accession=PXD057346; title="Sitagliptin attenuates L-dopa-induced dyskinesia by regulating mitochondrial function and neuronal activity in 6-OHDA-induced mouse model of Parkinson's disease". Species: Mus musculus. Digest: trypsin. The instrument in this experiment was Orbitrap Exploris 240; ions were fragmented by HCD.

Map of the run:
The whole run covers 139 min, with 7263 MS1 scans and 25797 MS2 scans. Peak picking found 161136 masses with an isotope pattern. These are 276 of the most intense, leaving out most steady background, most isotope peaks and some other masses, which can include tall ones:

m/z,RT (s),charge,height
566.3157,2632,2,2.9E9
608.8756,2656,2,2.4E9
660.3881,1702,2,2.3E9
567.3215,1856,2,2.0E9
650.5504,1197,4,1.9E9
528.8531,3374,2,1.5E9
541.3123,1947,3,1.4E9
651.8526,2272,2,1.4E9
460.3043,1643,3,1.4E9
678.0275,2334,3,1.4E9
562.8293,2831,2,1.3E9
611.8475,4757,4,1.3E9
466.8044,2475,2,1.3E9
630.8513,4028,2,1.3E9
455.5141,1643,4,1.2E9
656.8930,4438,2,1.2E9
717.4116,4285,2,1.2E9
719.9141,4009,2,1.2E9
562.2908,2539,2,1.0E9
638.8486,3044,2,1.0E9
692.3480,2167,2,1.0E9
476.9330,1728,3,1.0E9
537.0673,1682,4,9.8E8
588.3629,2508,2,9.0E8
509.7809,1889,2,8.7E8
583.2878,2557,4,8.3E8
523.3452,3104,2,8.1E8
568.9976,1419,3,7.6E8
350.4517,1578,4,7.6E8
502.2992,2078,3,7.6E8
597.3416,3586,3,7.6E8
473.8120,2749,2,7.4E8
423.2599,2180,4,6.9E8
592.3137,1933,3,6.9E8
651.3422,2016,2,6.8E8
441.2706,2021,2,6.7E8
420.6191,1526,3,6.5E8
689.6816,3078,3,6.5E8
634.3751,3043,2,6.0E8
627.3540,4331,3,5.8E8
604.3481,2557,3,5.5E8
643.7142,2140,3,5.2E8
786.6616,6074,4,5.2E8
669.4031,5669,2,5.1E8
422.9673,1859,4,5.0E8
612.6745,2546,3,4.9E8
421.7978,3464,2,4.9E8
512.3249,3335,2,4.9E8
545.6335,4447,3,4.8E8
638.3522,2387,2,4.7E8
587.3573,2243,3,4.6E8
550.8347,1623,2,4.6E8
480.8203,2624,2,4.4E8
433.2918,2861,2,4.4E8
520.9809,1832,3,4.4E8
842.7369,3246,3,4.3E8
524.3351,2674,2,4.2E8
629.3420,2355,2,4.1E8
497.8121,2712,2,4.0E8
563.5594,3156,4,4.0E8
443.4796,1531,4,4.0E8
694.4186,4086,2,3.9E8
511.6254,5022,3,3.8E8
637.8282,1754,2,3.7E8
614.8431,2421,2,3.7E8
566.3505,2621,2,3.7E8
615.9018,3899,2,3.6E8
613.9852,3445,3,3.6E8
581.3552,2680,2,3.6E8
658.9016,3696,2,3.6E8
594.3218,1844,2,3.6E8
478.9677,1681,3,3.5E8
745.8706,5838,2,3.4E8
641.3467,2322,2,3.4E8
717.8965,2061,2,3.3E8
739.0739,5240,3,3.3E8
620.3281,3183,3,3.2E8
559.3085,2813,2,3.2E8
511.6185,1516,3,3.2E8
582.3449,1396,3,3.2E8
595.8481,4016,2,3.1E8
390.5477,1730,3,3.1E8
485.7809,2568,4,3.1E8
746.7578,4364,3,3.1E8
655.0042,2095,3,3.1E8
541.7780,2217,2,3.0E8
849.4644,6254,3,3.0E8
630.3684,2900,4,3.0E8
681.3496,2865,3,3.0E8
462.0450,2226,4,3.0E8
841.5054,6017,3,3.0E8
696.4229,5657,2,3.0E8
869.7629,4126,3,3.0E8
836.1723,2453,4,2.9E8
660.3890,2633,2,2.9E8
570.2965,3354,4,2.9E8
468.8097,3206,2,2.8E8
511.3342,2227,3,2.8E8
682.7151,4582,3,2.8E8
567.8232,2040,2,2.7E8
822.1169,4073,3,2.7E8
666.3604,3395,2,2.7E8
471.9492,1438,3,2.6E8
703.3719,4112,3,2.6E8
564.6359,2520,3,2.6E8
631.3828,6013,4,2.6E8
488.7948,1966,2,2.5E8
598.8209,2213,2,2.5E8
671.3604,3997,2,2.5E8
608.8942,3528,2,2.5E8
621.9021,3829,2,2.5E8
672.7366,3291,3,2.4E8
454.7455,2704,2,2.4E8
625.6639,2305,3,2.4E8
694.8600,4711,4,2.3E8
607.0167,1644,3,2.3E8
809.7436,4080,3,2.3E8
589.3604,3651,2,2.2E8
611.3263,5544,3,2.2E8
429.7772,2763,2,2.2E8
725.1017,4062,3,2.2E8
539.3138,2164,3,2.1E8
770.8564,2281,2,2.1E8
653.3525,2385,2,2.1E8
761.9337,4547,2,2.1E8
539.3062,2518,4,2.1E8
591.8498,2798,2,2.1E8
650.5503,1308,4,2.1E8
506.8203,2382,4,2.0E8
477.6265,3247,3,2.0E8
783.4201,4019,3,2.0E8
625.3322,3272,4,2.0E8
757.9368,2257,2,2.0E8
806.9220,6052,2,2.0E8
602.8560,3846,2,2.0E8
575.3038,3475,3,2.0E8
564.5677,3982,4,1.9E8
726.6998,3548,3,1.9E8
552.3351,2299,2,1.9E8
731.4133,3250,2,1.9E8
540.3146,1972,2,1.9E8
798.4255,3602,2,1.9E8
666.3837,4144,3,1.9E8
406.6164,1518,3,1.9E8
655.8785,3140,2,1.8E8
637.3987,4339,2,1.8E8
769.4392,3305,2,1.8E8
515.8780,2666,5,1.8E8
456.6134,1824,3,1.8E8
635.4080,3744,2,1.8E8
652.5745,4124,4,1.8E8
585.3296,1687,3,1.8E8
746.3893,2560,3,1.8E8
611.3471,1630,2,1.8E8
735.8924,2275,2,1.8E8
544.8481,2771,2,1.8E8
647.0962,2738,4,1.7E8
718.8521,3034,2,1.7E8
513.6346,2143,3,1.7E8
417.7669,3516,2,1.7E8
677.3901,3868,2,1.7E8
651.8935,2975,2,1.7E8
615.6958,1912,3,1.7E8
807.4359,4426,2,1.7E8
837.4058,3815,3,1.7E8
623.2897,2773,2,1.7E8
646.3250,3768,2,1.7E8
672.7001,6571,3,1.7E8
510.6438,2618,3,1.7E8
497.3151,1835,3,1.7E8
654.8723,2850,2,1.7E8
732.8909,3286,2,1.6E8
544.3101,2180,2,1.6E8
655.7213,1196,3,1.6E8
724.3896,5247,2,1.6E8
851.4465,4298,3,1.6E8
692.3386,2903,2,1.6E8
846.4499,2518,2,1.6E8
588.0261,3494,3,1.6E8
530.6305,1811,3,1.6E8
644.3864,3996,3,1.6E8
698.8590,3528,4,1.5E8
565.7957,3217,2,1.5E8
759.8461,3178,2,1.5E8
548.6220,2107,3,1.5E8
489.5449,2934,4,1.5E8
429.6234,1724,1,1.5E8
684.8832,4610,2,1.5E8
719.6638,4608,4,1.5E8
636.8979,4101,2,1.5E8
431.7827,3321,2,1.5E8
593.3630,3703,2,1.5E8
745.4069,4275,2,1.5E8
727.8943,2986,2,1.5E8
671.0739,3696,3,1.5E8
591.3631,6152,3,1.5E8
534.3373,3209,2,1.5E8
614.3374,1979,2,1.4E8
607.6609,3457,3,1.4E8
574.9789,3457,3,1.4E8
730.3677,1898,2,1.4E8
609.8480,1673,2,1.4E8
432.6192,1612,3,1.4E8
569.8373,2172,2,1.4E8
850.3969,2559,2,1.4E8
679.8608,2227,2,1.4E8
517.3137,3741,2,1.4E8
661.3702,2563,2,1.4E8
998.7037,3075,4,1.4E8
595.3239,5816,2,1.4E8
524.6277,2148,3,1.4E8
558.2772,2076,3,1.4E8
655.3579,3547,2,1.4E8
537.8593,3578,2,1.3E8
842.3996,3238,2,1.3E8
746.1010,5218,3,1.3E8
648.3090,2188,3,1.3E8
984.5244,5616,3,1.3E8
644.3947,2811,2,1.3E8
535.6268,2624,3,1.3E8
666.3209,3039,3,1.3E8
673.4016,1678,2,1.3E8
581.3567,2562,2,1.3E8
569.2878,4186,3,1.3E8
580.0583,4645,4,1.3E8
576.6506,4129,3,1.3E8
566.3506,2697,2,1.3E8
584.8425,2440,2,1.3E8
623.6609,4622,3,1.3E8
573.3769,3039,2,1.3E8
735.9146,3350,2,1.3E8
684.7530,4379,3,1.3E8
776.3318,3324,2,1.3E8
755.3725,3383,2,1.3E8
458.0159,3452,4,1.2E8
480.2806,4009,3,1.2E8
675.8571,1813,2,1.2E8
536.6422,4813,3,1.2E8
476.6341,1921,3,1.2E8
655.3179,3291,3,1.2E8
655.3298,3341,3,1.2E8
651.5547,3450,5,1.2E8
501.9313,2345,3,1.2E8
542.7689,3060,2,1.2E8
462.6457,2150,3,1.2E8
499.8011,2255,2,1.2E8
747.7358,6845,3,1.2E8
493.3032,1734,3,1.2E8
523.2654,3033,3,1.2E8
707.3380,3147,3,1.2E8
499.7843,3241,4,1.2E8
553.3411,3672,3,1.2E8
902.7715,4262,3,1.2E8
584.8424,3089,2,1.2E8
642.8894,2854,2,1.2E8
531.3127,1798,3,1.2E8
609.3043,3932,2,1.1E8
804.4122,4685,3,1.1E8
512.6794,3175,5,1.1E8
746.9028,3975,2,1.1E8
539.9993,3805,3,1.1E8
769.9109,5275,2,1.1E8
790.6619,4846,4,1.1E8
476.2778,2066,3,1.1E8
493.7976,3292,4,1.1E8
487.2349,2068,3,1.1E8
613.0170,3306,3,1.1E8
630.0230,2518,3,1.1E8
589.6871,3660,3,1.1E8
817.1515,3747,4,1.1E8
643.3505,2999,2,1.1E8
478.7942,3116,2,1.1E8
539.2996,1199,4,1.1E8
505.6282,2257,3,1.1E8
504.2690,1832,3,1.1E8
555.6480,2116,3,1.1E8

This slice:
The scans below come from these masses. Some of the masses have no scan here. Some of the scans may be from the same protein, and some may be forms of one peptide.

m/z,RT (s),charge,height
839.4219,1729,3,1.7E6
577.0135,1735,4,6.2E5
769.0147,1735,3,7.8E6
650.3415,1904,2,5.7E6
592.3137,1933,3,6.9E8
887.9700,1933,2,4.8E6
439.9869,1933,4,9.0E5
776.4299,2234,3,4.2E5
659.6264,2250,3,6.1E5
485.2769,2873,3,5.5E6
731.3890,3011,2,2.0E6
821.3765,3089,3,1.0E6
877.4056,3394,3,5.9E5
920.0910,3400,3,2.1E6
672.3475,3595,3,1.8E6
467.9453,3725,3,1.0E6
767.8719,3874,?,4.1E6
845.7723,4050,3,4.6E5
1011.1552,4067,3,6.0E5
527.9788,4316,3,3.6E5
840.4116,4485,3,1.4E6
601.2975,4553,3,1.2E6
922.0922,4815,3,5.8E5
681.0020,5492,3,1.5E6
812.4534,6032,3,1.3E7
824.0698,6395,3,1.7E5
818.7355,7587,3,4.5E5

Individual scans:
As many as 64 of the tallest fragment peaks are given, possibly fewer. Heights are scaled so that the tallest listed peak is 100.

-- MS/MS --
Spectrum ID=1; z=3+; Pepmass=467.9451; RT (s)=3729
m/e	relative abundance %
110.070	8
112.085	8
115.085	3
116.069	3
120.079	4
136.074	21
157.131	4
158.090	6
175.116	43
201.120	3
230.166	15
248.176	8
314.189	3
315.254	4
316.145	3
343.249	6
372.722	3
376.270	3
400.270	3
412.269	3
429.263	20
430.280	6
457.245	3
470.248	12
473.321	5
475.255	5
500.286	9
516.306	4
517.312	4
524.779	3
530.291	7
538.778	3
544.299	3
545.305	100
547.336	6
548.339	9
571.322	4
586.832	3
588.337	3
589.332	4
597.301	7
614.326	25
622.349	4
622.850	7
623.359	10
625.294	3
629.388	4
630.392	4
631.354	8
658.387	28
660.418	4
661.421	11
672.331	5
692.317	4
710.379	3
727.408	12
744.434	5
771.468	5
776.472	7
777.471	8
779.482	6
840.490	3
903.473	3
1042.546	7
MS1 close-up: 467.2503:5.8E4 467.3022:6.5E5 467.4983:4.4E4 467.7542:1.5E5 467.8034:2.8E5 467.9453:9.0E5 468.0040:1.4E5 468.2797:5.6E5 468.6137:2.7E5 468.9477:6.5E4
Matched peaks: 112.09 Imm-R-NH3, 158.09 y1-NH3, 175.12 y1, 230.17 intact tag, 314.19 y2-NH3, 315.25 a1, 316.15 internal-SDI, 343.25 b1, 372.72 y6(2+), 412.27 b2-H2O, 429.26 y7(2+), 430.28 b2, 457.25 internal-NSVR, 500.29 y4-NH3, 517.31 y4, 530.29 y9(2+), 545.31 b3, 614.33 y5-NH3, 630.39 a4, 631.35 y5, 658.39 b4, 727.41 y6-NH3, 744.43 y6, 771.47 b5, 840.49 y7-NH3, 1042.55 y9-NH3
Top candidate: (+229.16)-ISDILNSVRR
Confidence: 99%

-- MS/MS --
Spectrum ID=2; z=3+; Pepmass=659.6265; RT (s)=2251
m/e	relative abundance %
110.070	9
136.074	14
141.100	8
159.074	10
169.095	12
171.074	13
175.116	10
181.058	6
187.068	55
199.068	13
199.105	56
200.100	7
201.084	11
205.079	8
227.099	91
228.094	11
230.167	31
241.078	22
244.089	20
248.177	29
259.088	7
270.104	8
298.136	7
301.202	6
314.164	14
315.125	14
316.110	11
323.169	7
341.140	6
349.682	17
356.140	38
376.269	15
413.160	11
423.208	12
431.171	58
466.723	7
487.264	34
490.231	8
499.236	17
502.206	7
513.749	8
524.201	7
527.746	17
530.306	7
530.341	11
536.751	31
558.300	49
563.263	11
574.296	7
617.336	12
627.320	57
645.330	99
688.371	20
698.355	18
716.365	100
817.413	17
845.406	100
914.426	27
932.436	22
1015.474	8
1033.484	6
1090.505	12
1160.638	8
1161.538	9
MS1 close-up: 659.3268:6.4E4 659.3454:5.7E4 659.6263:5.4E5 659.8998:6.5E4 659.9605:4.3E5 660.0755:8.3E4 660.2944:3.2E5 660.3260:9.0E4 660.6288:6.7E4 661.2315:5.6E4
Matched peaks: 141.10 internal-AP-CO, 159.07 internal-AS, 169.10 internal-AP, 187.07 y2-H2O, 199.11 internal-PE-CO, 200.10 internal-GAA, 201.08 internal-EA, 205.08 y2, 227.10 internal-PE, 230.17 intact tag, 241.08 internal-EE-H2O, 244.09 internal-ADG, 259.09 internal-EE, 298.14 internal-APE, 301.20 b1, 315.13 internal-GAAD, 316.11 y3-H2O, 356.14 internal-PEE, 413.16 y4-H2O, 431.17 y4, 487.26 b3, 502.21 y5, 530.31 a4, 558.30 b4, 617.34 a5, 627.32 b5-H2O, 645.33 b5, 688.37 a6, 698.36 b6-H2O, 716.37 b6, 817.41 a7, 845.41 b7, 914.43 b8-H2O, 932.44 b8, 1015.47 b9-H2O, 1033.48 b9, 1090.51 b10, 1161.54 b11
Top candidate: (+229.16)-AGEASAESTGAADGAAPEEG
Confidence: 99%

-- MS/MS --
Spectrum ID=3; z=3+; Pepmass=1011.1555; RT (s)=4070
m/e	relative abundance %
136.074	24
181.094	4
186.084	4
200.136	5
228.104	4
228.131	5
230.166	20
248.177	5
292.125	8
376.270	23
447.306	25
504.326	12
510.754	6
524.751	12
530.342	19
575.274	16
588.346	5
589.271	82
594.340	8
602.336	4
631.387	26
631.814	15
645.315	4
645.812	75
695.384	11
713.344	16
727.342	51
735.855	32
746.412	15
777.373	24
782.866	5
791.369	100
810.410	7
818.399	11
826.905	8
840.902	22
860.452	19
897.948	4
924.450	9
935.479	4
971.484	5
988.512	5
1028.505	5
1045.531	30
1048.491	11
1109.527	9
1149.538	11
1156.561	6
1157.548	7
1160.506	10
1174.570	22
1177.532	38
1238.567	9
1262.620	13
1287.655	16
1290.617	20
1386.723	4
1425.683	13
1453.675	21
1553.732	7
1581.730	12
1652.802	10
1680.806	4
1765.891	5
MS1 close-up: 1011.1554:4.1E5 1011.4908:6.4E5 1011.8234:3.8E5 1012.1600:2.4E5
Matched peaks: 136.07 Imm-Y, 186.08 internal-GQ, 200.14 internal-QV-CO, 228.13 internal-QV, 230.17 intact tag, 292.13 internal-YQ, 376.27 y1, 447.31 y2, 524.75 b7(2+), 530.34 y3-CH4SO, 589.27 b8(2+), 594.34 y3, 602.34 b3, 631.39 y4-CH4SO, 645.81 b9(2+), 695.38 y4, 727.34 b10(2+), 746.41 y5-CH4SO, 791.37 b11(2+), 810.41 y5, 818.40 b5, 840.90 b12(2+), 860.45 y6-CH4SO, 924.45 y6, 988.51 y7-CH4SO, 1045.53 y8-CH4SO, 1048.49 b7, 1109.53 y8, 1149.54 a8, 1160.51 b8-NH3, 1174.57 y9-CH4SO, 1177.53 b8, 1238.57 y9, 1262.62 a9, 1287.66 y10-CH4SO, 1290.62 b9, 1386.72 y11-CH4SO, 1425.68 a10, 1453.68 b10, 1553.73 a11, 1581.73 b11, 1652.80 a12, 1680.81 b12
Top candidate: (+229.16)-SRESETEELYQVIEGQNDTM(+15.99)AK(+229.16)
Confidence: 99%

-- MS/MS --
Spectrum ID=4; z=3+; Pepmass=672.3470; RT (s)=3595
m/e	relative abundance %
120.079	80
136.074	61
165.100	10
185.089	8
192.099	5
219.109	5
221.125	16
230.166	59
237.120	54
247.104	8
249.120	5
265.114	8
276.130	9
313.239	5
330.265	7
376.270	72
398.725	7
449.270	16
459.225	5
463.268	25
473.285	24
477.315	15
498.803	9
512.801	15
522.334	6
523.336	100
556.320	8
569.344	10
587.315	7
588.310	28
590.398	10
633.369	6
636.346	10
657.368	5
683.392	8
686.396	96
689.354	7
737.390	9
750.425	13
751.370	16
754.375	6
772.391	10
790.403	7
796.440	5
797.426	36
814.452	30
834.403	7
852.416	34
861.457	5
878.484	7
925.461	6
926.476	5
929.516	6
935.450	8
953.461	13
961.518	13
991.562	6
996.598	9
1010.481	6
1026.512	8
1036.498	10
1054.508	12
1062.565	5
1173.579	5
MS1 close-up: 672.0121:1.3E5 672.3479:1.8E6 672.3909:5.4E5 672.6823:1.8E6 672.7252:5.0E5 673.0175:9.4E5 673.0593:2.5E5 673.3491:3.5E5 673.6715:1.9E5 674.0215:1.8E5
Matched peaks: 120.08 Imm-F, 136.07 Imm-Y, 221.13 internal-TF-CO, 230.17 intact tag, 237.12 a2, 247.10 b2-H2O, 249.12 internal-TF, 265.11 b2, 276.13 internal-FQ, 376.27 y1, 473.29 internal-DK(+229.16), 523.34 y2, 588.31 internal-DK(+229.16)D, 636.35 internal-YDK(+229.16), 686.40 y3, 689.35 internal-DK(+229.16)DT, 737.39 b4, 751.37 internal-YDK(+229.16)D, 796.44 y4-H2O, 797.43 y4-NH3, 814.45 y4, 834.40 b5-H2O, 852.42 b5, 925.46 a6, 935.45 b6-H2O, 953.46 b6, 961.52 y5, 1026.51 a7, 1036.50 b7-H2O, 1054.51 b7, 1062.57 y6
Top candidate: TYDK(+229.16)DTTFQYFK(+229.16)
Confidence: 99%

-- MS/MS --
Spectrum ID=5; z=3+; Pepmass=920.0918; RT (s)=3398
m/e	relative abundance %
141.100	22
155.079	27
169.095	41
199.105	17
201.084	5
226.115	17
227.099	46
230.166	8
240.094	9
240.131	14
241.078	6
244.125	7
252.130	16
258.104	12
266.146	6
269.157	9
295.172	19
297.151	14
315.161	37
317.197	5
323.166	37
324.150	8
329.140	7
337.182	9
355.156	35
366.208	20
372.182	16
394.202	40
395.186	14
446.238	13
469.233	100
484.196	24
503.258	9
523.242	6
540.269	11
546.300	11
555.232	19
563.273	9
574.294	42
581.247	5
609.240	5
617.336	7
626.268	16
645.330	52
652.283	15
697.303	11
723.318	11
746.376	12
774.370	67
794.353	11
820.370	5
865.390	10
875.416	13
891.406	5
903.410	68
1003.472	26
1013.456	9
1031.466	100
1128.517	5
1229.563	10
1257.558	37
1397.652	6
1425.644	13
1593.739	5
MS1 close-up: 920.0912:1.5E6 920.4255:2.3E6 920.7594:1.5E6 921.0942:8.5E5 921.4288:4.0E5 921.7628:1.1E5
Matched peaks: 141.10 internal-PA-CO, 155.08 internal-PG, 169.10 internal-PA, 199.11 internal-PE-CO, 201.08 internal-AE, 226.12 internal-QP, 227.10 internal-PE, 230.17 intact tag, 240.09 internal-EQ-H2O, 240.13 internal-APA, 252.13 internal-PGP, 258.10 internal-EQ, 266.15 internal-PAP, 297.15 y4-H2O, 315.16 y4, 317.20 b1, 323.17 internal-APGP, 324.15 internal-PEP, 329.14 internal-QEA, 337.18 internal-PAPA, 355.16 internal-EQP, 372.18 y5, 394.20 internal-PGPAA, 395.19 internal-PEPA, 446.24 b2, 469.23 y6, 484.20 internal-EEQP, 503.26 b3, 523.24 internal-PAPEQ, 540.27 y7, 546.30 a4, 555.23 internal-PEQEA, 563.27 internal-PEPAPA, 574.29 b4, 617.34 a5, 626.27 internal-PEQEAA, 645.33 b5, 652.28 internal-PAPEQE, 746.38 a6, 774.37 b6, 875.42 a7, 903.41 b7, 1003.47 a8, 1013.46 b8-H2O, 1031.47 b8, 1128.52 b9, 1229.56 a10, 1257.56 b10, 1397.65 a12, 1425.64 b12, 1593.74 b14
Top candidate: (+229.16)-SEGAAEEQPEPAPAPEQEAAAPGPAAG
Confidence: 99%

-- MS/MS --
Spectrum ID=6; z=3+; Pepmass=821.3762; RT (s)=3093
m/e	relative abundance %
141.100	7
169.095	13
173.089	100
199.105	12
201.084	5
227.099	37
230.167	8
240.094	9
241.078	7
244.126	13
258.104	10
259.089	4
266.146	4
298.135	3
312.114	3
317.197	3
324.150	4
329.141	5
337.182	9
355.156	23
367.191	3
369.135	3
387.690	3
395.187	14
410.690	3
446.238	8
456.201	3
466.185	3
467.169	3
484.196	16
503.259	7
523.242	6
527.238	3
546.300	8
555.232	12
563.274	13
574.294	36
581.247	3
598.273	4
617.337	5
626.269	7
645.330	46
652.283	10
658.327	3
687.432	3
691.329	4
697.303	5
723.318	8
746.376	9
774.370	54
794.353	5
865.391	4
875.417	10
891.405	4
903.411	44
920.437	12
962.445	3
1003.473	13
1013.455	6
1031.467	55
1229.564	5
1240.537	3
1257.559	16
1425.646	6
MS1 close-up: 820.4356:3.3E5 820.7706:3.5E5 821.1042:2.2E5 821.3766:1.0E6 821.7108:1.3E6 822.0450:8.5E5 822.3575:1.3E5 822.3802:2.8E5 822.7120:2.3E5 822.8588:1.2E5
Relative to scan 5, the neutral mass is about 296.15 Da lighter. Recurring here: scan 5's b3, b4, b5, b6, b7, b8, b10 and b12. Shifted by that mass: scan 5's y6 to 173.09 (y2 here), y7 to 244.13 (y3 here).
Matched peaks: 141.10 internal-PA-CO, 169.10 internal-PA, 173.09 y2, 199.11 internal-PE-CO, 201.08 internal-AE, 227.10 internal-PE, 230.17 intact tag, 240.09 internal-EQ-H2O, 241.08 internal-EE-H2O, 244.13 y3, 258.10 internal-EQ, 259.09 internal-EE, 266.15 internal-PAP, 298.14 internal-EPA, 317.20 b1, 324.15 internal-PEP, 329.14 internal-QEA, 337.18 internal-PAPA, 355.16 internal-EQP, 395.19 internal-PEPA, 446.24 b2, 484.20 internal-EEQP, 503.26 b3, 523.24 internal-PAPEQ, 546.30 a4, 555.23 internal-PEQEA, 563.27 internal-PEPAPA, 574.29 b4, 617.34 a5, 626.27 y7-NH3, 645.33 b5, 652.28 internal-PAPEQE, 746.38 a6, 774.37 b6, 875.42 a7, 903.41 b7, 1003.47 a8, 1013.46 b8-H2O, 1031.47 b8, 1229.56 a10, 1240.54 b10-NH3, 1257.56 b10, 1425.65 b12
Top candidate: (+229.16)-SEGAAEEQPEPAPAPEQEAAAPG
Confidence: 99%

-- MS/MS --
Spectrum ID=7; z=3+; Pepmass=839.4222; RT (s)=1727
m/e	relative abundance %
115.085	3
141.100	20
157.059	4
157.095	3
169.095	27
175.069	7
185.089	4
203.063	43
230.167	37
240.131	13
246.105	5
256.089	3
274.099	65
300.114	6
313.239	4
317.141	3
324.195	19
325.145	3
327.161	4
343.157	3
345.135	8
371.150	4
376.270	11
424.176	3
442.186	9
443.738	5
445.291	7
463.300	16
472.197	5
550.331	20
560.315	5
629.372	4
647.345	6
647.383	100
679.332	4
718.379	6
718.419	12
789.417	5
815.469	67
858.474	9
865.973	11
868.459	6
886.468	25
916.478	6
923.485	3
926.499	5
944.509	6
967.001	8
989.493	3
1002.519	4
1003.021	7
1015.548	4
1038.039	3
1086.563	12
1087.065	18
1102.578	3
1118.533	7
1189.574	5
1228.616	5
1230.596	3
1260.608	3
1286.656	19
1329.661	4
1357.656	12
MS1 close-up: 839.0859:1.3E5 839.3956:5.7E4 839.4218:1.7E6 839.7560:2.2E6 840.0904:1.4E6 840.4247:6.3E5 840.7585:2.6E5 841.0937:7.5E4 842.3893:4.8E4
Matched peaks: 141.10 internal-AP-CO, 157.10 internal-PS-CO, 169.10 internal-AP, 175.07 a2, 185.09 internal-PS, 203.06 b2, 230.17 intact tag, 240.13 internal-AAP, 246.11 a3, 256.09 b3-H2O, 274.10 b3, 317.14 a4, 324.20 y4(2+), 327.16 internal-PAAS, 343.16 internal-PSSA, 345.14 b4, 376.27 y1, 424.18 b5-H2O, 442.19 b5, 445.29 y2-H2O, 463.30 y2, 472.20 internal-PSSAE, 550.33 y3, 560.32 internal-DSK(+229.16), 629.37 y4-H2O, 647.35 internal-SDSK(+229.16), 647.38 y4, 718.42 y5, 815.47 y6, 865.97 y13(2+), 923.49 y14(2+), 926.50 y7-H2O, 944.51 y7, 967.00 y15(2+), 1002.52 y16(2+), 1003.02 y16(2+) 13C, 1015.55 y8, 1038.04 y17(2+), 1086.56 y18(2+), 1087.07 y18(2+) 13C, 1102.58 y9, 1230.60 b11, 1286.66 y11
Top candidate: SDAAPAASDSK(+229.16)PSSAEPAPSSK(+229.16)
Confidence: 99%

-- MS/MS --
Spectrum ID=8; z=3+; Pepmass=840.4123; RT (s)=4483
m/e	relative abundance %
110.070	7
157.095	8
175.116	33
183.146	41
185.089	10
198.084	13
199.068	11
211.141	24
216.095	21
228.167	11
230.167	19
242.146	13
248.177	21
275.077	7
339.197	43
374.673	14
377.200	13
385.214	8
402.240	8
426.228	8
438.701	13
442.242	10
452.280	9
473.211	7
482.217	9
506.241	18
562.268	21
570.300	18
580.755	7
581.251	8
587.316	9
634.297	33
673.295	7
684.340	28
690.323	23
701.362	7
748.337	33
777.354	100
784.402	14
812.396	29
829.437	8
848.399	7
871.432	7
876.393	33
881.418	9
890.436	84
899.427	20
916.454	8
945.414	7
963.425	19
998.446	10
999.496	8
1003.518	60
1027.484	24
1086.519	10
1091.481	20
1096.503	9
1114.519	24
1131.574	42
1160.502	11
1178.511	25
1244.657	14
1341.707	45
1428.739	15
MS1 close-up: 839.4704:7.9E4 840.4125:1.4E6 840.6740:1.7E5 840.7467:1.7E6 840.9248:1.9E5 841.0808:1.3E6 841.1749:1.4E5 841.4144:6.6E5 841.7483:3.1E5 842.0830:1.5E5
Matched peaks: 157.10 internal-SP-CO, 175.12 y1, 183.15 internal-PL-CO, 185.09 internal-SP, 198.08 internal-QS-H2O, 211.14 internal-PL, 216.10 internal-QS, 230.17 intact tag, 242.15 internal-LQ, 275.08 internal-C(+57.02)N, 339.20 internal-PLQ, 377.20 b1, 385.21 y3-NH3, 402.24 y3, 426.23 internal-QSPL, 442.24 b2-CH4SO, 452.28 internal-PLQL, 506.24 b2, 562.27 y4, 570.30 b3-CH4SO, 634.30 b3, 673.30 y5-NH3, 684.34 b4-CH4SO, 690.32 y5, 748.34 b4, 777.35 y6, 812.40 b5-CH4SO, 848.40 a5, 876.39 b5, 890.44 y7, 899.43 b6-CH4SO, 945.41 b6-H2O, 963.43 b6, 1003.52 y8, 1027.48 b7-CH4SO, 1091.48 b7, 1114.52 b8-CH4SO, 1131.57 y9, 1160.50 b8-H2O, 1178.51 b8, 1244.66 y10, 1341.71 y11, 1428.74 y12
Top candidate: (+229.16)-M(+15.99)EQNQSQSPLQLLSQC(+57.02)NIR
Confidence: 99%

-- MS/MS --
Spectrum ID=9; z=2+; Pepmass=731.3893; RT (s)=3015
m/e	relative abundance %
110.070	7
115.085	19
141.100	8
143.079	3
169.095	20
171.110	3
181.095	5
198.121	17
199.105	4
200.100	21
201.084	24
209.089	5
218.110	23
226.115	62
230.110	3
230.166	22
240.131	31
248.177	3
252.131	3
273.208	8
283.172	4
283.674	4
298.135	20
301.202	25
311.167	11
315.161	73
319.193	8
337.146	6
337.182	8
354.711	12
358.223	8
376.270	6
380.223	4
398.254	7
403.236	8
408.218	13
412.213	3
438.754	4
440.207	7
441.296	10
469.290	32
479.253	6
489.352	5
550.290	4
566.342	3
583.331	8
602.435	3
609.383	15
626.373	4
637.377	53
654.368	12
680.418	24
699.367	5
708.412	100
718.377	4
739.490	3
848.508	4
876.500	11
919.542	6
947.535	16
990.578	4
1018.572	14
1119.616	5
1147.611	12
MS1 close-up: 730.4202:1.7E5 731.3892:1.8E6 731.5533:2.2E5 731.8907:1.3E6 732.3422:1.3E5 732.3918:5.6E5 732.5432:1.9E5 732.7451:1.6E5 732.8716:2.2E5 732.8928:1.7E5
Matched peaks: 115.09 internal-AA-CO, 141.10 internal-PA-CO, 143.08 internal-AA, 169.10 internal-PA, 198.12 internal-PQ-CO, 200.10 y2-H2O, 201.08 y2-NH3, 218.11 y2, 226.12 internal-PQ, 230.17 intact tag, 240.13 internal-APA, 273.21 a1, 298.14 y3-NH3, 301.20 b1, 311.17 internal-APAA, 315.16 y3, 337.18 internal-PAPA, 398.25 b2, 408.22 internal-PAPAA, 440.21 internal-PAAAE, 441.30 a3, 469.29 b3, 479.25 internal-PAAPAA, 566.34 b4, 609.38 a5, 637.38 b5, 680.42 a6, 708.41 b6, 848.51 a8, 876.50 b8, 919.54 a9, 947.54 b9, 990.58 a10, 1018.57 b10, 1119.62 a11, 1147.61 b11
Top candidate: (+229.16)-APAPAAPAAAEPQA
Confidence: 99%

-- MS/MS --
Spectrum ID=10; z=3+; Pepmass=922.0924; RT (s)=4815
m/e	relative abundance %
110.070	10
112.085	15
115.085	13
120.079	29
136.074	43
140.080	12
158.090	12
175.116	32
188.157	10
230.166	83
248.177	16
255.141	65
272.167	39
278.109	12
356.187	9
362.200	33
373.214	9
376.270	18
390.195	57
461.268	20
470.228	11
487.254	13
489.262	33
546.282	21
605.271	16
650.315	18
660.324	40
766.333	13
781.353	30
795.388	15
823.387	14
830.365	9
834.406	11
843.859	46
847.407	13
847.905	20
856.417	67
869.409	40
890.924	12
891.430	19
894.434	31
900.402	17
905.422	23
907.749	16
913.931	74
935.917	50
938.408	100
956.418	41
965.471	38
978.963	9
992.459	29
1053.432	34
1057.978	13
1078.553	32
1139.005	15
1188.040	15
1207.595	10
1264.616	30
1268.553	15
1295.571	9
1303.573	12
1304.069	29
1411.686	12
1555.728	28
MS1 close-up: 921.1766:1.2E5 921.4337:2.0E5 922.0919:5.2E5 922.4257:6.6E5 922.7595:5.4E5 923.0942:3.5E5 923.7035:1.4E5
Matched peaks: 112.09 Imm-R-NH3, 120.08 Imm-F, 136.07 Imm-Y, 158.09 y1-NH3, 175.12 y1, 230.17 intact tag, 255.14 y2-NH3, 272.17 y2, 278.11 internal-NY, 356.19 y3-NH3, 362.20 a1, 373.21 y3, 390.20 b1, 461.27 a2, 470.23 y4-NH3, 487.25 y4, 489.26 b2, 546.28 b3, 605.27 b8(2+), 650.32 y5, 660.32 b4, 781.35 y6, 795.39 a5, 823.39 b5, 843.86 b13(2+), 847.41 y15-H2O(2+), 847.91 y15-NH3(2+), 856.42 y15(2+), 894.43 y7, 900.40 b14(2+), 905.42 y16-NH3(2+), 913.93 y16(2+), 935.92 b15(2+), 938.41 b6, 965.47 y8, 992.46 b16(2+), 1053.43 b7, 1057.98 b17(2+), 1078.55 y9, 1188.04 y21(2+), 1207.60 y10, 1264.62 y11, 1295.57 b21(2+), 1411.69 y12, 1555.73 y14
Top candidate: (+229.16)-C(+57.02)VGNYDN(+0.98)RGSFGELALMYNTPR
Confidence: 99%

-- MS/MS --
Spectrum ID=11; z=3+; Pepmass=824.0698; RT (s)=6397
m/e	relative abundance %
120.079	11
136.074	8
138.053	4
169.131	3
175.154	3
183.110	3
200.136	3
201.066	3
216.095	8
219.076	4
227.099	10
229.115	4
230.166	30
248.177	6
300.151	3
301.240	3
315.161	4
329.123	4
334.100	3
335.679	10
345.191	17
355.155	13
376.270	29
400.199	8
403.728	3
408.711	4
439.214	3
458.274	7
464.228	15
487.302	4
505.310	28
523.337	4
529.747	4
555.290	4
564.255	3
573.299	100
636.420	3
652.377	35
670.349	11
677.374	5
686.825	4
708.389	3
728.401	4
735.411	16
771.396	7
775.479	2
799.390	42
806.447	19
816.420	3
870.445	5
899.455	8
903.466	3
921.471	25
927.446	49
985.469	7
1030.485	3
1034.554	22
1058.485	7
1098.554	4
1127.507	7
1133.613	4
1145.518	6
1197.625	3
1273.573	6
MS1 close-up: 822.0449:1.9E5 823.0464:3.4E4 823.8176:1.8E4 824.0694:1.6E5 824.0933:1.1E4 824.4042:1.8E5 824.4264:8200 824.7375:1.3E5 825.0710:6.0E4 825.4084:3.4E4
Matched peaks: 120.08 Imm-F, 201.07 internal-MS-H2O, 216.10 internal-SQ, 219.08 internal-MS, 227.10 internal-PE, 229.12 internal-LD, 230.17 intact tag, 300.15 internal-LDA, 315.16 internal-SQV, 334.10 internal-DAM(+15.99), 345.19 b1, 355.16 internal-PEQ, 376.27 y1, 458.27 b2, 487.30 y2-H2O, 505.31 y2, 555.29 b3-H2O, 573.30 b3, 652.38 y3, 670.35 b4, 735.41 y4-CH4SO, 771.40 a5, 799.39 b5, 806.45 y5-CH4SO, 870.45 y5, 899.46 a6, 921.47 y6-CH4SO, 927.45 b6, 985.47 y6, 1030.49 a7, 1034.55 y7-CH4SO, 1058.49 b7, 1098.55 y7, 1127.51 b8-H2O, 1145.52 b8, 1197.63 y8, 1273.57 b9
Top candidate: (+229.16)-N(+0.98)LDPEQMSQVLDAM(+15.99)FEK(+229.16)
Confidence: 99%

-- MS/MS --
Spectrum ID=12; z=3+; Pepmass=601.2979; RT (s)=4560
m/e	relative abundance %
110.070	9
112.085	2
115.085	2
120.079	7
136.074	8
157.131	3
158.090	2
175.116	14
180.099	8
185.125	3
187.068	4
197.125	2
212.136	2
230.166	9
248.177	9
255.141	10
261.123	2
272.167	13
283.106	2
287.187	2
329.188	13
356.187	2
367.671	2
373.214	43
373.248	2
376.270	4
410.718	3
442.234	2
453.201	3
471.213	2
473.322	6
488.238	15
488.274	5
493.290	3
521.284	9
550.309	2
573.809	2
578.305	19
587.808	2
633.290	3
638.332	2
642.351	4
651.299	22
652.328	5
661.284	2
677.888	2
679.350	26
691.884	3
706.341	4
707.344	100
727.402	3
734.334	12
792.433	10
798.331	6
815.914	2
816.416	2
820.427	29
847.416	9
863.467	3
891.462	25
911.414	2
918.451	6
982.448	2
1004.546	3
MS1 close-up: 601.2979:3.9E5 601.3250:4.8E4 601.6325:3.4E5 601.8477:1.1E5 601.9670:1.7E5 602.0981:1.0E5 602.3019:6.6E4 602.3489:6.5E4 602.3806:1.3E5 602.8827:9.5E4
Against scan 10, the neutral mass is about 962.38 Da lighter. Recurring here: scan 10's y1, y2 and y3.
Matched peaks: 112.09 Imm-R-NH3, 120.08 Imm-F, 136.07 Imm-Y, 157.13 internal-LA-CO, 158.09 y1-NH3, 175.12 y1, 185.13 internal-LA, 187.07 internal-GE, 230.17 intact tag, 255.14 y2-NH3, 261.12 internal-LM(+15.99), 272.17 y2, 287.19 b1, 356.19 y3-NH3, 373.21 y3, 471.21 y4-NH3, 488.24 y4, 493.29 a3, 521.28 b3, 550.31 a4, 578.31 b4, 633.29 y5-H2O, 651.30 y5, 679.35 a5, 707.34 b5, 734.33 y6-CH4SO, 792.43 a6, 798.33 y6, 820.43 b6, 847.42 y7-CH4SO, 863.47 a7, 891.46 b7, 911.41 y7, 918.45 y8-CH4SO, 982.45 y8, 1004.55 b8
Top candidate: (+229.16)-GSFGELALM(+15.99)YN(+0.98)TPR
Confidence: 99%

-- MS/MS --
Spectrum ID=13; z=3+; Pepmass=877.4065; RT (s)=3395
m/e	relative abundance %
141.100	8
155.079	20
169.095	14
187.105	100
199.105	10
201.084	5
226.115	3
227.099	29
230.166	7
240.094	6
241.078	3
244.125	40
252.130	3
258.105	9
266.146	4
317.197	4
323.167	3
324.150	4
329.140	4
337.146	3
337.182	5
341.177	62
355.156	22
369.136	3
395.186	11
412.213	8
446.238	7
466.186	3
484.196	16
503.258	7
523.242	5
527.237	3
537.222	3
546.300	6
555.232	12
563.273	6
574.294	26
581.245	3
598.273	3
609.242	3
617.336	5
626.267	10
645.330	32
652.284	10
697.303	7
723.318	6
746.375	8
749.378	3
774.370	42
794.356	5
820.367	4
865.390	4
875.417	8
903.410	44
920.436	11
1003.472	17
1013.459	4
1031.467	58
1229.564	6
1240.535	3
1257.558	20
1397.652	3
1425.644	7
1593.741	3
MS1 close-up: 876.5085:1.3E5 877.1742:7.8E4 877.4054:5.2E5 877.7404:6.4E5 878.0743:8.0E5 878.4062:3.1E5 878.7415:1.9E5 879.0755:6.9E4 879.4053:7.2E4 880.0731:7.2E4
Compared with scan 5, the neutral mass is about 128.06 Da lighter. The peaks in common include that scan's b4, b5, b6, b7, b8, b10, b12 and b14. Moved by the same mass: that scan's y4 to 187.11 (y2 here), y5 to 244.13 (y3 here), y6 to 341.18 (y4 here), y7 to 412.21 (y5 here).
Matched peaks: 155.08 internal-PG, 169.10 y2-H2O, 187.11 y2, 199.11 internal-PE-CO, 201.08 internal-AE, 226.12 y3-H2O, 227.10 internal-PE, 230.17 intact tag, 240.09 internal-EQ-H2O, 244.13 y3, 252.13 internal-PGP, 258.11 internal-EQ, 266.15 internal-PAP, 317.20 b1, 323.17 y4-H2O, 324.15 internal-PEP, 329.14 internal-QEA, 337.15 internal-EQP-H2O, 337.18 internal-PAPA, 341.18 y4, 355.16 internal-EQP, 395.19 internal-PEPA, 412.21 y5, 446.24 b2, 484.20 internal-EEQP, 503.26 b3, 523.24 internal-PAPEQ, 546.30 a4, 555.23 internal-PEQEA, 563.27 internal-PEPAPA, 574.29 b4, 617.34 a5, 626.27 internal-PEQEAA, 645.33 b5, 652.28 internal-PAPEQE, 746.38 a6, 774.37 b6, 794.36 y9-NH3, 875.42 a7, 903.41 b7, 1003.47 a8, 1013.46 b8-H2O, 1031.47 b8, 1229.56 a10, 1240.54 b10-NH3, 1257.56 b10, 1397.65 a12, 1425.64 b12, 1593.74 b14
Top candidate: (+229.16)-SEGAAEEQPEPAPAPEQEAAAPGPA
Confidence: 99%

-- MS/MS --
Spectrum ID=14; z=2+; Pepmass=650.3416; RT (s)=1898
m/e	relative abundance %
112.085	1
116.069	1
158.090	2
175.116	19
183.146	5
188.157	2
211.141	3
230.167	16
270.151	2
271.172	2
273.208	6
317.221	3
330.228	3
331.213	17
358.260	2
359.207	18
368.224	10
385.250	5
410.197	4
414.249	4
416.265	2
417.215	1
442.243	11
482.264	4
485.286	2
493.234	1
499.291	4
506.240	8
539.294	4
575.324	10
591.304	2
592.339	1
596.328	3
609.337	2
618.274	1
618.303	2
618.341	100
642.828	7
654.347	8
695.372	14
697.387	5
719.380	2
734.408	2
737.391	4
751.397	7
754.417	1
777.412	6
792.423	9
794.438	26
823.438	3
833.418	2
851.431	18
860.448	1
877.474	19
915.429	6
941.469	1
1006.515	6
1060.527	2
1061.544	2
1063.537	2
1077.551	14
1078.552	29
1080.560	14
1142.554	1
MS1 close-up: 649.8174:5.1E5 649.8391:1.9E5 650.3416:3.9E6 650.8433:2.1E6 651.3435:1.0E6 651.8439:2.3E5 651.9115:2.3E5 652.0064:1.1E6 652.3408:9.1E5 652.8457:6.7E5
Matched peaks: 112.09 Imm-R-NH3, 158.09 y1-NH3, 175.12 y1, 230.17 intact tag, 271.17 y2-NH3, 331.21 a1, 359.21 b1, 368.22 y3-NH3, 385.25 y3, 410.20 internal-PPTN, 442.24 b2-CH4SO, 482.26 y4-NH3, 499.29 y4, 506.24 b2, 539.29 b3-CH4SO, 618.34 p-CH4SO(2+), 697.39 y6, 737.39 b5-CH4SO, 777.41 y7-NH3, 794.44 y7, 851.43 b6-CH4SO, 877.47 y8-CH4SO, 915.43 b6, 941.47 y8
Top candidate: (+229.16)-EM(+15.99)PPTNPIR
Confidence: 99%

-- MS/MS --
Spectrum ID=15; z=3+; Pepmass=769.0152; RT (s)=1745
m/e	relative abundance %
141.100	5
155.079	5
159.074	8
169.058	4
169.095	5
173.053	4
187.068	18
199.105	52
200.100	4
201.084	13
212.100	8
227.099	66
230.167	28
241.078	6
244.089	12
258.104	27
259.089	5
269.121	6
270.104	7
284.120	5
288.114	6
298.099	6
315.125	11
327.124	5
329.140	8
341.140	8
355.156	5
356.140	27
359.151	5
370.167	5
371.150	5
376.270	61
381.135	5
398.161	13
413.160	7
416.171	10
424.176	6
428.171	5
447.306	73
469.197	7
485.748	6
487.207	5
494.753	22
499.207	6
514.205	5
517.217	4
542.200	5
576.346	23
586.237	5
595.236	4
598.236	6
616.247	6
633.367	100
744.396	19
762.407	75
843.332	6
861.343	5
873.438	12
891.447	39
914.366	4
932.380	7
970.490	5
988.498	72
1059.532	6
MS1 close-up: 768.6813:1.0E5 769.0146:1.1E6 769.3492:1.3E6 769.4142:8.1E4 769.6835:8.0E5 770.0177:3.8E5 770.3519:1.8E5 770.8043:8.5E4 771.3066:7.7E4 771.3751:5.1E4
Matched peaks: 141.10 internal-AP-CO, 159.07 internal-AS, 169.06 internal-GE-H2O, 169.10 internal-AP, 173.05 internal-DG, 187.07 internal-GE, 199.11 internal-PE-CO, 200.10 internal-GAA, 201.08 internal-EA, 227.10 internal-PE, 230.17 intact tag, 241.08 internal-EE-H2O, 244.09 internal-ADG, 258.10 b3, 259.09 internal-EE, 270.10 internal-EAS-H2O, 288.11 internal-EAS, 315.13 internal-GAAD, 329.14 b4, 356.14 internal-PEE, 359.15 internal-EASA, 376.27 y1, 398.16 b5-H2O, 413.16 internal-PEEG, 416.17 b5, 447.31 y2, 469.20 b6-H2O, 485.75 y7-H2O(2+), 487.21 b6, 494.75 y7(2+), 542.20 internal-PEEGE, 576.35 y3, 598.24 b7-H2O, 616.25 b7, 633.37 y4, 744.40 y5-H2O, 762.41 y5, 843.33 b10-H2O, 861.34 b10, 873.44 y6-H2O, 891.45 y6, 914.37 b11-H2O, 932.38 b11, 970.49 y7-H2O, 988.50 y7, 1059.53 y8
Top candidate: AGEASAESTGAADGAAPEEGEAK(+229.16)
Confidence: 99%

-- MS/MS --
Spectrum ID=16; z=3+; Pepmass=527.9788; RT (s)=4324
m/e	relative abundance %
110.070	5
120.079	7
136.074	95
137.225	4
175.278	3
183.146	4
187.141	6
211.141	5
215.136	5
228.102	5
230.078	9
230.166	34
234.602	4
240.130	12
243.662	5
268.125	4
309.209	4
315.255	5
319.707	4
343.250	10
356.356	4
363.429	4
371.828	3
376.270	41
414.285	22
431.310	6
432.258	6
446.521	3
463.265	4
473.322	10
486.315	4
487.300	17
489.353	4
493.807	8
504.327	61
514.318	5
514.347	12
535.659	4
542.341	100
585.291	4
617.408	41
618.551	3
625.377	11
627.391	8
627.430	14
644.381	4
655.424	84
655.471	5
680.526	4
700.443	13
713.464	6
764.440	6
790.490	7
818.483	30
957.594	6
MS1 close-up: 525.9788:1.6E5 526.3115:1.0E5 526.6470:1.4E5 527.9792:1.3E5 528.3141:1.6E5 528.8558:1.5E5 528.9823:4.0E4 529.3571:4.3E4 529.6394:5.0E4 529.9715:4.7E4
Matched peaks: 136.07 Imm-Y, 230.17 intact tag, 309.21 y3(2+), 315.26 a1, 343.25 b1, 376.27 y1, 414.29 b2, 486.32 y2-H2O, 487.30 y2-NH3, 504.33 y2, 514.35 a3, 542.34 b3, 617.41 y3, 627.43 a4, 655.42 b4, 700.44 y4-CH4SO, 764.44 y4, 790.49 a5, 818.48 b5
Top candidate: (+229.16)-IAQLYM(+15.99)IQK(+229.16)
Confidence: 99%

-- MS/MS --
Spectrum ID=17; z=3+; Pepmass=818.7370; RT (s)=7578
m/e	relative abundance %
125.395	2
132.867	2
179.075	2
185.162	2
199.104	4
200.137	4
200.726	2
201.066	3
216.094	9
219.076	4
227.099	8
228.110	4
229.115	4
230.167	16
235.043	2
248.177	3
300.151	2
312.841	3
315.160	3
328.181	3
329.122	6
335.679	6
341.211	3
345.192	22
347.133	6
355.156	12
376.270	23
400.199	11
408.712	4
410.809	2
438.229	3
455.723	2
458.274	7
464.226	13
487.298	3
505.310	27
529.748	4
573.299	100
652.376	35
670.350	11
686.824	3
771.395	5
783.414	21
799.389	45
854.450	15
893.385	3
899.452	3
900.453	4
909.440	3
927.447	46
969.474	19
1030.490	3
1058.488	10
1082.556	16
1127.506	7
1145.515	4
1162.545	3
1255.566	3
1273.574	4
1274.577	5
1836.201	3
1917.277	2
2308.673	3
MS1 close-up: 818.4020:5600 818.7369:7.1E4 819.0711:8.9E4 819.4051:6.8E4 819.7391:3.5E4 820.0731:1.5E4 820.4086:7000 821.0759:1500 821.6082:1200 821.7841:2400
Compared with scan 11, the neutral mass is about 16.00 Da lighter. The peaks in common include scan 11's b5, b6, b7, b8, b9, y1, y2 and y3. Moved by the same mass: scan 11's y5 to 854.45, y6 to 969.47, y7 to 1082.56.
Matched peaks: 199.10 internal-PE-CO, 201.07 internal-MS-H2O, 216.09 internal-SQ, 219.08 internal-MS, 227.10 internal-PE, 229.12 internal-LD, 230.17 intact tag, 300.15 internal-LDA, 315.16 internal-SQV, 328.18 internal-VLD, 329.12 internal-QMS-H2O, 341.21 internal-QVL, 345.19 b1, 347.13 internal-QMS, 355.16 internal-PEQ, 376.27 y1, 458.27 b2, 487.30 y2-H2O, 505.31 y2, 573.30 b3, 652.38 y3, 670.35 b4, 771.40 a5, 783.41 y4, 799.39 b5, 854.45 y5, 899.45 a6, 909.44 b6-H2O, 927.45 b6, 969.47 y6, 1030.49 a7, 1058.49 b7, 1082.56 y7, 1127.51 b8-H2O, 1145.52 b8, 1255.57 b9-H2O, 1273.57 b9, 1274.58 b9 13C
Top candidate: (+229.16)-N(+0.98)LDPEQMSQVLDAMFEK(+229.16)
Confidence: 99%

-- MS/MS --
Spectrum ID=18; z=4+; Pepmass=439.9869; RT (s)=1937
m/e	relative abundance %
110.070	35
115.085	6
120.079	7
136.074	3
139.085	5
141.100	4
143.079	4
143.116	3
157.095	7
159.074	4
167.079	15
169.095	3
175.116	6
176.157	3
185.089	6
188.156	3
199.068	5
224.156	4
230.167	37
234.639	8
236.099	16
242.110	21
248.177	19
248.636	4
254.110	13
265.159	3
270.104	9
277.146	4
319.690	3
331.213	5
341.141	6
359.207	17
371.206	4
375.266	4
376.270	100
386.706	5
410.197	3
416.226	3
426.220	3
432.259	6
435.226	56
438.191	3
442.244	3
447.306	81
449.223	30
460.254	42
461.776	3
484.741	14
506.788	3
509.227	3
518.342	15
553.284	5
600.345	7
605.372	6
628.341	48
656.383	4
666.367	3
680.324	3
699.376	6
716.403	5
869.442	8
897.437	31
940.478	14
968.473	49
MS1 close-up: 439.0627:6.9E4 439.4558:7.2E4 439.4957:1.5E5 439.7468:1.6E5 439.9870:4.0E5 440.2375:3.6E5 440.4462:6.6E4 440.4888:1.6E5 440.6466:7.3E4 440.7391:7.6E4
Matched peaks: 115.09 internal-AA-CO, 141.10 internal-PA-CO, 143.08 internal-AA, 157.10 internal-PS-CO, 159.07 internal-SA, 167.08 internal-PS-H2O, 169.10 internal-PA, 185.09 internal-PS, 199.07 internal-S(-18.01)E, 224.16 y2(2+), 230.17 intact tag, 270.10 internal-AS(-18.01)E, 331.21 a1, 341.14 internal-AAS(-18.01)E, 359.21 b1, 376.27 y1, 432.26 a2, 438.19 internal-PAAS(-18.01)E, 442.24 b2-H2O, 447.31 y2, 460.25 b2, 509.23 internal-PAAS(-18.01)EA, 518.34 y3, 600.35 a4, 605.37 y4, 628.34 b4, 699.38 b5, 869.44 a7, 897.44 b7, 940.48 a8, 968.47 b8
Top candidate: (+229.16)-ETPAAS(-18.01)EAPSSAAK(+229.16)
Confidence: 65%
Also possible: (+229.16)-ETPAASE(-18.01)APSSAAK(+229.16) (20%); another sequence or form (15%)

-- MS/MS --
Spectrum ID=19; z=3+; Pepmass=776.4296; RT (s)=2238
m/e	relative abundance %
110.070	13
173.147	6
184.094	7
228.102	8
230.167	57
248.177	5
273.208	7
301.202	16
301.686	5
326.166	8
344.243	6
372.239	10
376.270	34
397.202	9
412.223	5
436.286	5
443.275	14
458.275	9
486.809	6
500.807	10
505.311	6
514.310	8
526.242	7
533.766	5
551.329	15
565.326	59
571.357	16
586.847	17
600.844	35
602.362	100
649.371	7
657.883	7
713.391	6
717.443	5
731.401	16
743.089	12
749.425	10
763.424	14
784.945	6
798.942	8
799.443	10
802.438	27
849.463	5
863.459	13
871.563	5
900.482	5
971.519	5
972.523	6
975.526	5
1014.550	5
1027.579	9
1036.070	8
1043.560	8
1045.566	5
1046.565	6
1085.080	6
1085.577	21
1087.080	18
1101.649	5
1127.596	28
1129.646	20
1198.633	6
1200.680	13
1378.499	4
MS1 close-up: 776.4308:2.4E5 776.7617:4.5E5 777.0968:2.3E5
Matched peaks: 230.17 intact tag, 273.21 a1, 301.20 b1, 301.69 y3(2+), 326.17 internal-PK(+100.02), 344.24 a2, 372.24 b2, 376.27 y1, 397.20 internal-APK(+100.02), 436.29 b5(2+), 443.28 b3, 500.81 b6(2+), 505.31 y2, 514.31 b4, 526.24 internal-EAPK(+100.02), 565.33 b7(2+), 600.84 b8(2+), 602.36 y3, 649.37 b9(2+), 713.39 y4-H2O, 731.40 y4, 763.42 b10(2+), 798.94 b11(2+), 799.44 b11(2+) 13C, 802.44 y5, 863.46 b12(2+), 871.56 b5, 1101.65 a7, 1127.60 y7, 1129.65 b7, 1198.63 y8, 1200.68 b8
Top candidate: (+229.16)-AAAAK(+229.16)EEAPK(+100.02)AEPEK(+229.16)
Confidence: 90%

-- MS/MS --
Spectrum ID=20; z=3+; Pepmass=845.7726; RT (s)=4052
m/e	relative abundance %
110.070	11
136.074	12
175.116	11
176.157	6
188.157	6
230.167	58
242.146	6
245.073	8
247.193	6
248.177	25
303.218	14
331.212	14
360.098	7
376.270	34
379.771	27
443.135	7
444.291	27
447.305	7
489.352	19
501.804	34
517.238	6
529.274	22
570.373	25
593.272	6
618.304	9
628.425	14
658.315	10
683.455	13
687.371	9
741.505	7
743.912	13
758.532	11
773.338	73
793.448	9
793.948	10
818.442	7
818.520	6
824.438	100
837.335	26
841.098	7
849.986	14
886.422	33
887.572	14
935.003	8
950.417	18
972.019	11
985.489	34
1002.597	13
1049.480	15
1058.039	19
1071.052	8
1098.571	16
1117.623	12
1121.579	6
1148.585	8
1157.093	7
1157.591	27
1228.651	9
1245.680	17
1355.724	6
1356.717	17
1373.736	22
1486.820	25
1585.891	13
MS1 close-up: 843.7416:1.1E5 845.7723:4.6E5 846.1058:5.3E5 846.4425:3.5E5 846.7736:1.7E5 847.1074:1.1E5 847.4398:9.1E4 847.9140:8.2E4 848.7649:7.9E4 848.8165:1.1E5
Matched peaks: 230.17 intact tag, 242.15 internal-IQ, 245.07 internal-DE, 303.22 a1, 331.21 b1, 360.10 internal-DED, 376.27 y1, 379.77 y4(2+), 444.29 y5(2+), 489.35 y2, 501.80 y6(2+), 529.27 b3-CH4SO, 593.27 b3, 628.43 y3-NH3, 658.32 b4-CH4SO, 687.37 y9(2+), 741.51 y4-NH3, 743.91 y10(2+), 758.53 y4, 773.34 b5-CH4SO, 793.45 y11(2+), 793.95 y11(2+) 13C, 824.44 p-CH4SO(3+), 837.34 b5, 849.99 y12(2+), 886.42 b6-CH4SO, 887.57 y5, 950.42 b6, 972.02 y14(2+), 985.49 b7-CH4SO, 1002.60 y6, 1049.48 b7, 1098.57 b8-CH4SO, 1117.62 y7, 1228.65 y8-NH3, 1245.68 y8, 1355.72 y9-H2O, 1356.72 y9-NH3, 1373.74 y9, 1486.82 y10, 1585.89 y11
Top candidate: (+229.16)-TM(+15.99)DEDIVIQQDDEIRLK(+229.16)
Confidence: 99%

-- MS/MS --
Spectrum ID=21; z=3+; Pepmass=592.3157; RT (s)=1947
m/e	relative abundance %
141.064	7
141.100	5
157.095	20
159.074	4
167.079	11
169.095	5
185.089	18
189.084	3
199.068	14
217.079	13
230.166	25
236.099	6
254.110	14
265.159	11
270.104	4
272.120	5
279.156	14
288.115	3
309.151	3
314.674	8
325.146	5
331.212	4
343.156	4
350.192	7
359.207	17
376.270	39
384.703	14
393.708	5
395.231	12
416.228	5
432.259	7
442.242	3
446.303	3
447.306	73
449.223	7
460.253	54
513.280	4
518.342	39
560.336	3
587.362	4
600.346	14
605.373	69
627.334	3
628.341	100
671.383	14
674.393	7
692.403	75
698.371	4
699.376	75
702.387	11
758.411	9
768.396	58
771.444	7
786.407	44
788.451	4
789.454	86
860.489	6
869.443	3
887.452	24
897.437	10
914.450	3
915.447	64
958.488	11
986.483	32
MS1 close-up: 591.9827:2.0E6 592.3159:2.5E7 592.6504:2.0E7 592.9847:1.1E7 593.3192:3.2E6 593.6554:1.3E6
Matched peaks: 141.06 internal-AS-H2O, 141.10 internal-PA-CO, 157.10 internal-PS-CO, 159.07 internal-AS, 167.08 internal-PS-H2O, 169.10 internal-PA, 185.09 internal-PS, 189.08 internal-SE-CO, 199.07 internal-SE-H2O, 217.08 internal-SE, 230.17 intact tag, 254.11 internal-PSS-H2O, 270.10 internal-ASE-H2O, 272.12 internal-PSS, 288.12 internal-ASE, 331.21 a1, 343.16 internal-APSS, 359.21 b1, 376.27 y1, 395.23 y6(2+), 432.26 a2, 442.24 b2-H2O, 447.31 y2, 460.25 b2, 518.34 y3, 587.36 y4-H2O, 600.35 a4, 605.37 y4, 628.34 b4, 671.38 a5, 674.39 y5-H2O, 692.40 y5, 699.38 b5, 758.41 a6, 768.40 b6-H2O, 771.44 y6-H2O, 786.41 b6, 789.45 y6, 860.49 y7, 887.45 a7, 897.44 b7-H2O, 915.45 b7, 958.49 a8, 986.48 b8
Top candidate: (+229.16)-ETPAASEAPSSAAK(+229.16)
Confidence: 99%

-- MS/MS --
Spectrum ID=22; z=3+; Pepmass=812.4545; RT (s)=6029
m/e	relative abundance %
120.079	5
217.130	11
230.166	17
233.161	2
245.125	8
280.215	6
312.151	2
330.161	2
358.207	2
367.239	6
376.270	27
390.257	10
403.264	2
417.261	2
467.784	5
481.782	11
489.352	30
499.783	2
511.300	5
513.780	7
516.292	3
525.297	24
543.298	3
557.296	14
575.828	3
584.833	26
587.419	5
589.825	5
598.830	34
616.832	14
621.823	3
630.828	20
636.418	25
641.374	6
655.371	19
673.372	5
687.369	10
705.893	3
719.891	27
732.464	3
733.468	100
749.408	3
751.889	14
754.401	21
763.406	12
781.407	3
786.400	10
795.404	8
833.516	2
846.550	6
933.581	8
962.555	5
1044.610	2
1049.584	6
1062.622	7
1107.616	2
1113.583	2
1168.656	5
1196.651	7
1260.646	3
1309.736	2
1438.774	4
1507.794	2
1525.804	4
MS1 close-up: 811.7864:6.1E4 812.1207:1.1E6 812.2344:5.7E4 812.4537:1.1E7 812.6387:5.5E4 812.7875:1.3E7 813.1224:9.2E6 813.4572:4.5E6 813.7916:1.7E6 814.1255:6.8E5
Matched peaks: 120.08 Imm-F, 217.13 internal-PF-CO, 230.17 intact tag, 245.13 internal-PF, 312.15 internal-IES-H2O, 330.16 internal-IES, 358.21 internal-LPF, 367.24 y4(2+), 376.27 y1, 489.35 y2, 513.78 b4(2+), 557.30 b5(2+), 587.42 b1, 621.82 b6-H2O(2+), 630.83 b6(2+), 636.42 y3, 687.37 b7(2+), 733.47 y4, 751.89 b8(2+), 786.40 b9-H2O(2+), 795.40 b9(2+), 833.52 b3-CH4SO, 846.55 y5, 933.58 y6, 962.56 b4-CH4SO, 1044.61 y7-H2O, 1049.58 b5-CH4SO, 1062.62 y7, 1113.58 b5, 1196.65 b6-CH4SO, 1260.65 b6, 1309.74 b7-CH4SO, 1438.77 b8-CH4SO, 1525.80 b9-CH4SO
Top candidate: (+229.16)-K(+229.16)M(+15.99)YESFIESLPFLK(+229.16)
Confidence: 99%

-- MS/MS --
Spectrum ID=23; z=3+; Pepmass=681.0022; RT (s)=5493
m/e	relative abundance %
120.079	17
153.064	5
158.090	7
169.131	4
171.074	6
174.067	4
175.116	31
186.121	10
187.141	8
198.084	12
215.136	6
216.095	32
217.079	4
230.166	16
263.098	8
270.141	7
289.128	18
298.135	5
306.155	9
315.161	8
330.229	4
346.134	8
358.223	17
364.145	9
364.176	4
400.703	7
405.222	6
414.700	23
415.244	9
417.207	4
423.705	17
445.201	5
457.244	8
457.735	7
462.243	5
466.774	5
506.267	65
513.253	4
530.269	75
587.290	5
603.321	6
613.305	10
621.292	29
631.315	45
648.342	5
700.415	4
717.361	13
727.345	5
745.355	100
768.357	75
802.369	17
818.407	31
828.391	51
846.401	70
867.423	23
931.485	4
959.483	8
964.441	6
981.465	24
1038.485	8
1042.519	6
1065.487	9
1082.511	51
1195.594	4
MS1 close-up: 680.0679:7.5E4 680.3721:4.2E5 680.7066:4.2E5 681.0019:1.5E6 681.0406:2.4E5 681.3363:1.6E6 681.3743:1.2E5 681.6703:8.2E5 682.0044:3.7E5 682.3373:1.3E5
Matched peaks: 120.08 Imm-F, 158.09 y1-NH3, 175.12 y1, 187.14 internal-TI-CO, 198.08 internal-TN-H2O, 215.14 internal-TI, 216.10 internal-TN, 217.08 internal-DT, 230.17 intact tag, 263.10 internal-FD, 289.13 y2-NH3, 306.16 y2, 315.16 internal-TNV, 330.23 a1, 346.13 internal-FDT-H2O, 358.22 b1, 364.15 internal-FDT, 405.22 y3, 415.24 b2, 506.27 y4, 530.27 b3, 603.32 a4, 613.31 b4-H2O, 621.29 y5, 631.32 b4, 717.36 a5, 727.35 b5-H2O, 745.36 b5, 768.36 y6, 818.41 a6, 828.39 b6-H2O, 846.40 b6, 867.42 y7, 931.49 a7, 959.48 b7, 964.44 y8-NH3, 981.47 y8, 1042.52 b8-H2O, 1065.49 y9-NH3, 1082.51 y9, 1195.59 y10
Top candidate: (+229.16)-QGDTNTITNVFDTVMR
Confidence: 99%

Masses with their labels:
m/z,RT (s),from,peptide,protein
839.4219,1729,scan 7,SDAAPAASDSK(+229.16)PSSAEPAPSSK(+229.16),Basp1
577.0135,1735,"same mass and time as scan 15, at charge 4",AGEASAESTGAADGAAPEEGEAK(+229.16),Basp1
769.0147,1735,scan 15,AGEASAESTGAADGAAPEEGEAK(+229.16),Basp1
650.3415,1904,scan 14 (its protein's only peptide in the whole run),(+229.16)-EM(+15.99)PPTNPIR,Sfn (rests on one peptide)
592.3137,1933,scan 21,(+229.16)-ETPAASEAPSSAAK(+229.16),Basp1
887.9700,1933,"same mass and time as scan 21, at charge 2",(+229.16)-ETPAASEAPSSAAK(+229.16),Basp1
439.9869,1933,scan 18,(+229.16)-ETPAAS(-18.01)EAPSSAAK(+229.16) (site uncertain),Basp1
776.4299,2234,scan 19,(+229.16)-AAAAK(+229.16)EEAPK(+100.02)AEPEK(+229.16),Basp1
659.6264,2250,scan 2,(+229.16)-AGEASAESTGAADGAAPEEG,Basp1
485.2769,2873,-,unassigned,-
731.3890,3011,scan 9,(+229.16)-APAPAAPAAAEPQA,Basp1
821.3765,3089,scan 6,(+229.16)-SEGAAEEQPEPAPAPEQEAAAPG,Basp1
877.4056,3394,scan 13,(+229.16)-SEGAAEEQPEPAPAPEQEAAAPGPA,Basp1
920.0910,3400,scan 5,(+229.16)-SEGAAEEQPEPAPAPEQEAAAPGPAAG,Basp1
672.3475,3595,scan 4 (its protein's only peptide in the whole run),TYDK(+229.16)DTTFQYFK(+229.16),Rcan1 (rests on one peptide)
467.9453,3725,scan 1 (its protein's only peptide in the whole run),(+229.16)-ISDILNSVRR,Camk2b (rests on one peptide)
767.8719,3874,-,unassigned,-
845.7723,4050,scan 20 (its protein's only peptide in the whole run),(+229.16)-TM(+15.99)DEDIVIQQDDEIRLK(+229.16),Polr2g (rests on one peptide)
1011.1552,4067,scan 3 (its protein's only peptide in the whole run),(+229.16)-SRESETEELYQVIEGQNDTM(+15.99)AK(+229.16),Pde4dip (rests on one peptide)
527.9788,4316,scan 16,(+229.16)-IAQLYM(+15.99)IQK(+229.16),Pitpnm2
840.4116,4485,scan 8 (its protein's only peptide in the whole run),(+229.16)-M(+15.99)EQNQSQSPLQLLSQC(+57.02)NIR,Prickle2 (rests on one peptide)
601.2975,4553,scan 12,(+229.16)-GSFGELALM(+15.99)YN(+0.98)TPR,Prkar2b (or a close relative)
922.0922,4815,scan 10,(+229.16)-C(+57.02)VGNYDN(+0.98)RGSFGELALMYNTPR,Prkar2b
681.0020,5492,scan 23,(+229.16)-QGDTNTITNVFDTVMR,Pitpnm2
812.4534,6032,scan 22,(+229.16)-K(+229.16)M(+15.99)YESFIESLPFLK(+229.16),Prkar2b
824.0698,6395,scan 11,(+229.16)-N(+0.98)LDPEQMSQVLDAM(+15.99)FEK(+229.16),Prkar2b
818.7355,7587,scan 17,(+229.16)-N(+0.98)LDPEQMSQVLDAMFEK(+229.16),Prkar2b

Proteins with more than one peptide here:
- Scans 2, 5, 6, 7, 9, 13, 15, 18, 19 and 21: 9 peptides of Brain acid soluble protein 1 (Basp1, Q91XV3). These scans cover residues 77-118, 124-146 and 160-209 of its 226 residues.
- Scans 10, 11, 12, 17 and 22: 4 peptides of cAMP-dependent protein kinase type II-beta regulatory subunit (Prkar2b, P31324). These scans cover residues 155-171, 209-230 and 263-276 of its 416 residues. 1 of the peptides could also come from a close relative.
- Scans 16 and 23: 2 peptides of Membrane-associated phosphatidylinositol transfer protein 2 (Pitpnm2, Q6ZPQ6). These scans cover residues 19-27 and 443-458 of its 1335 residues.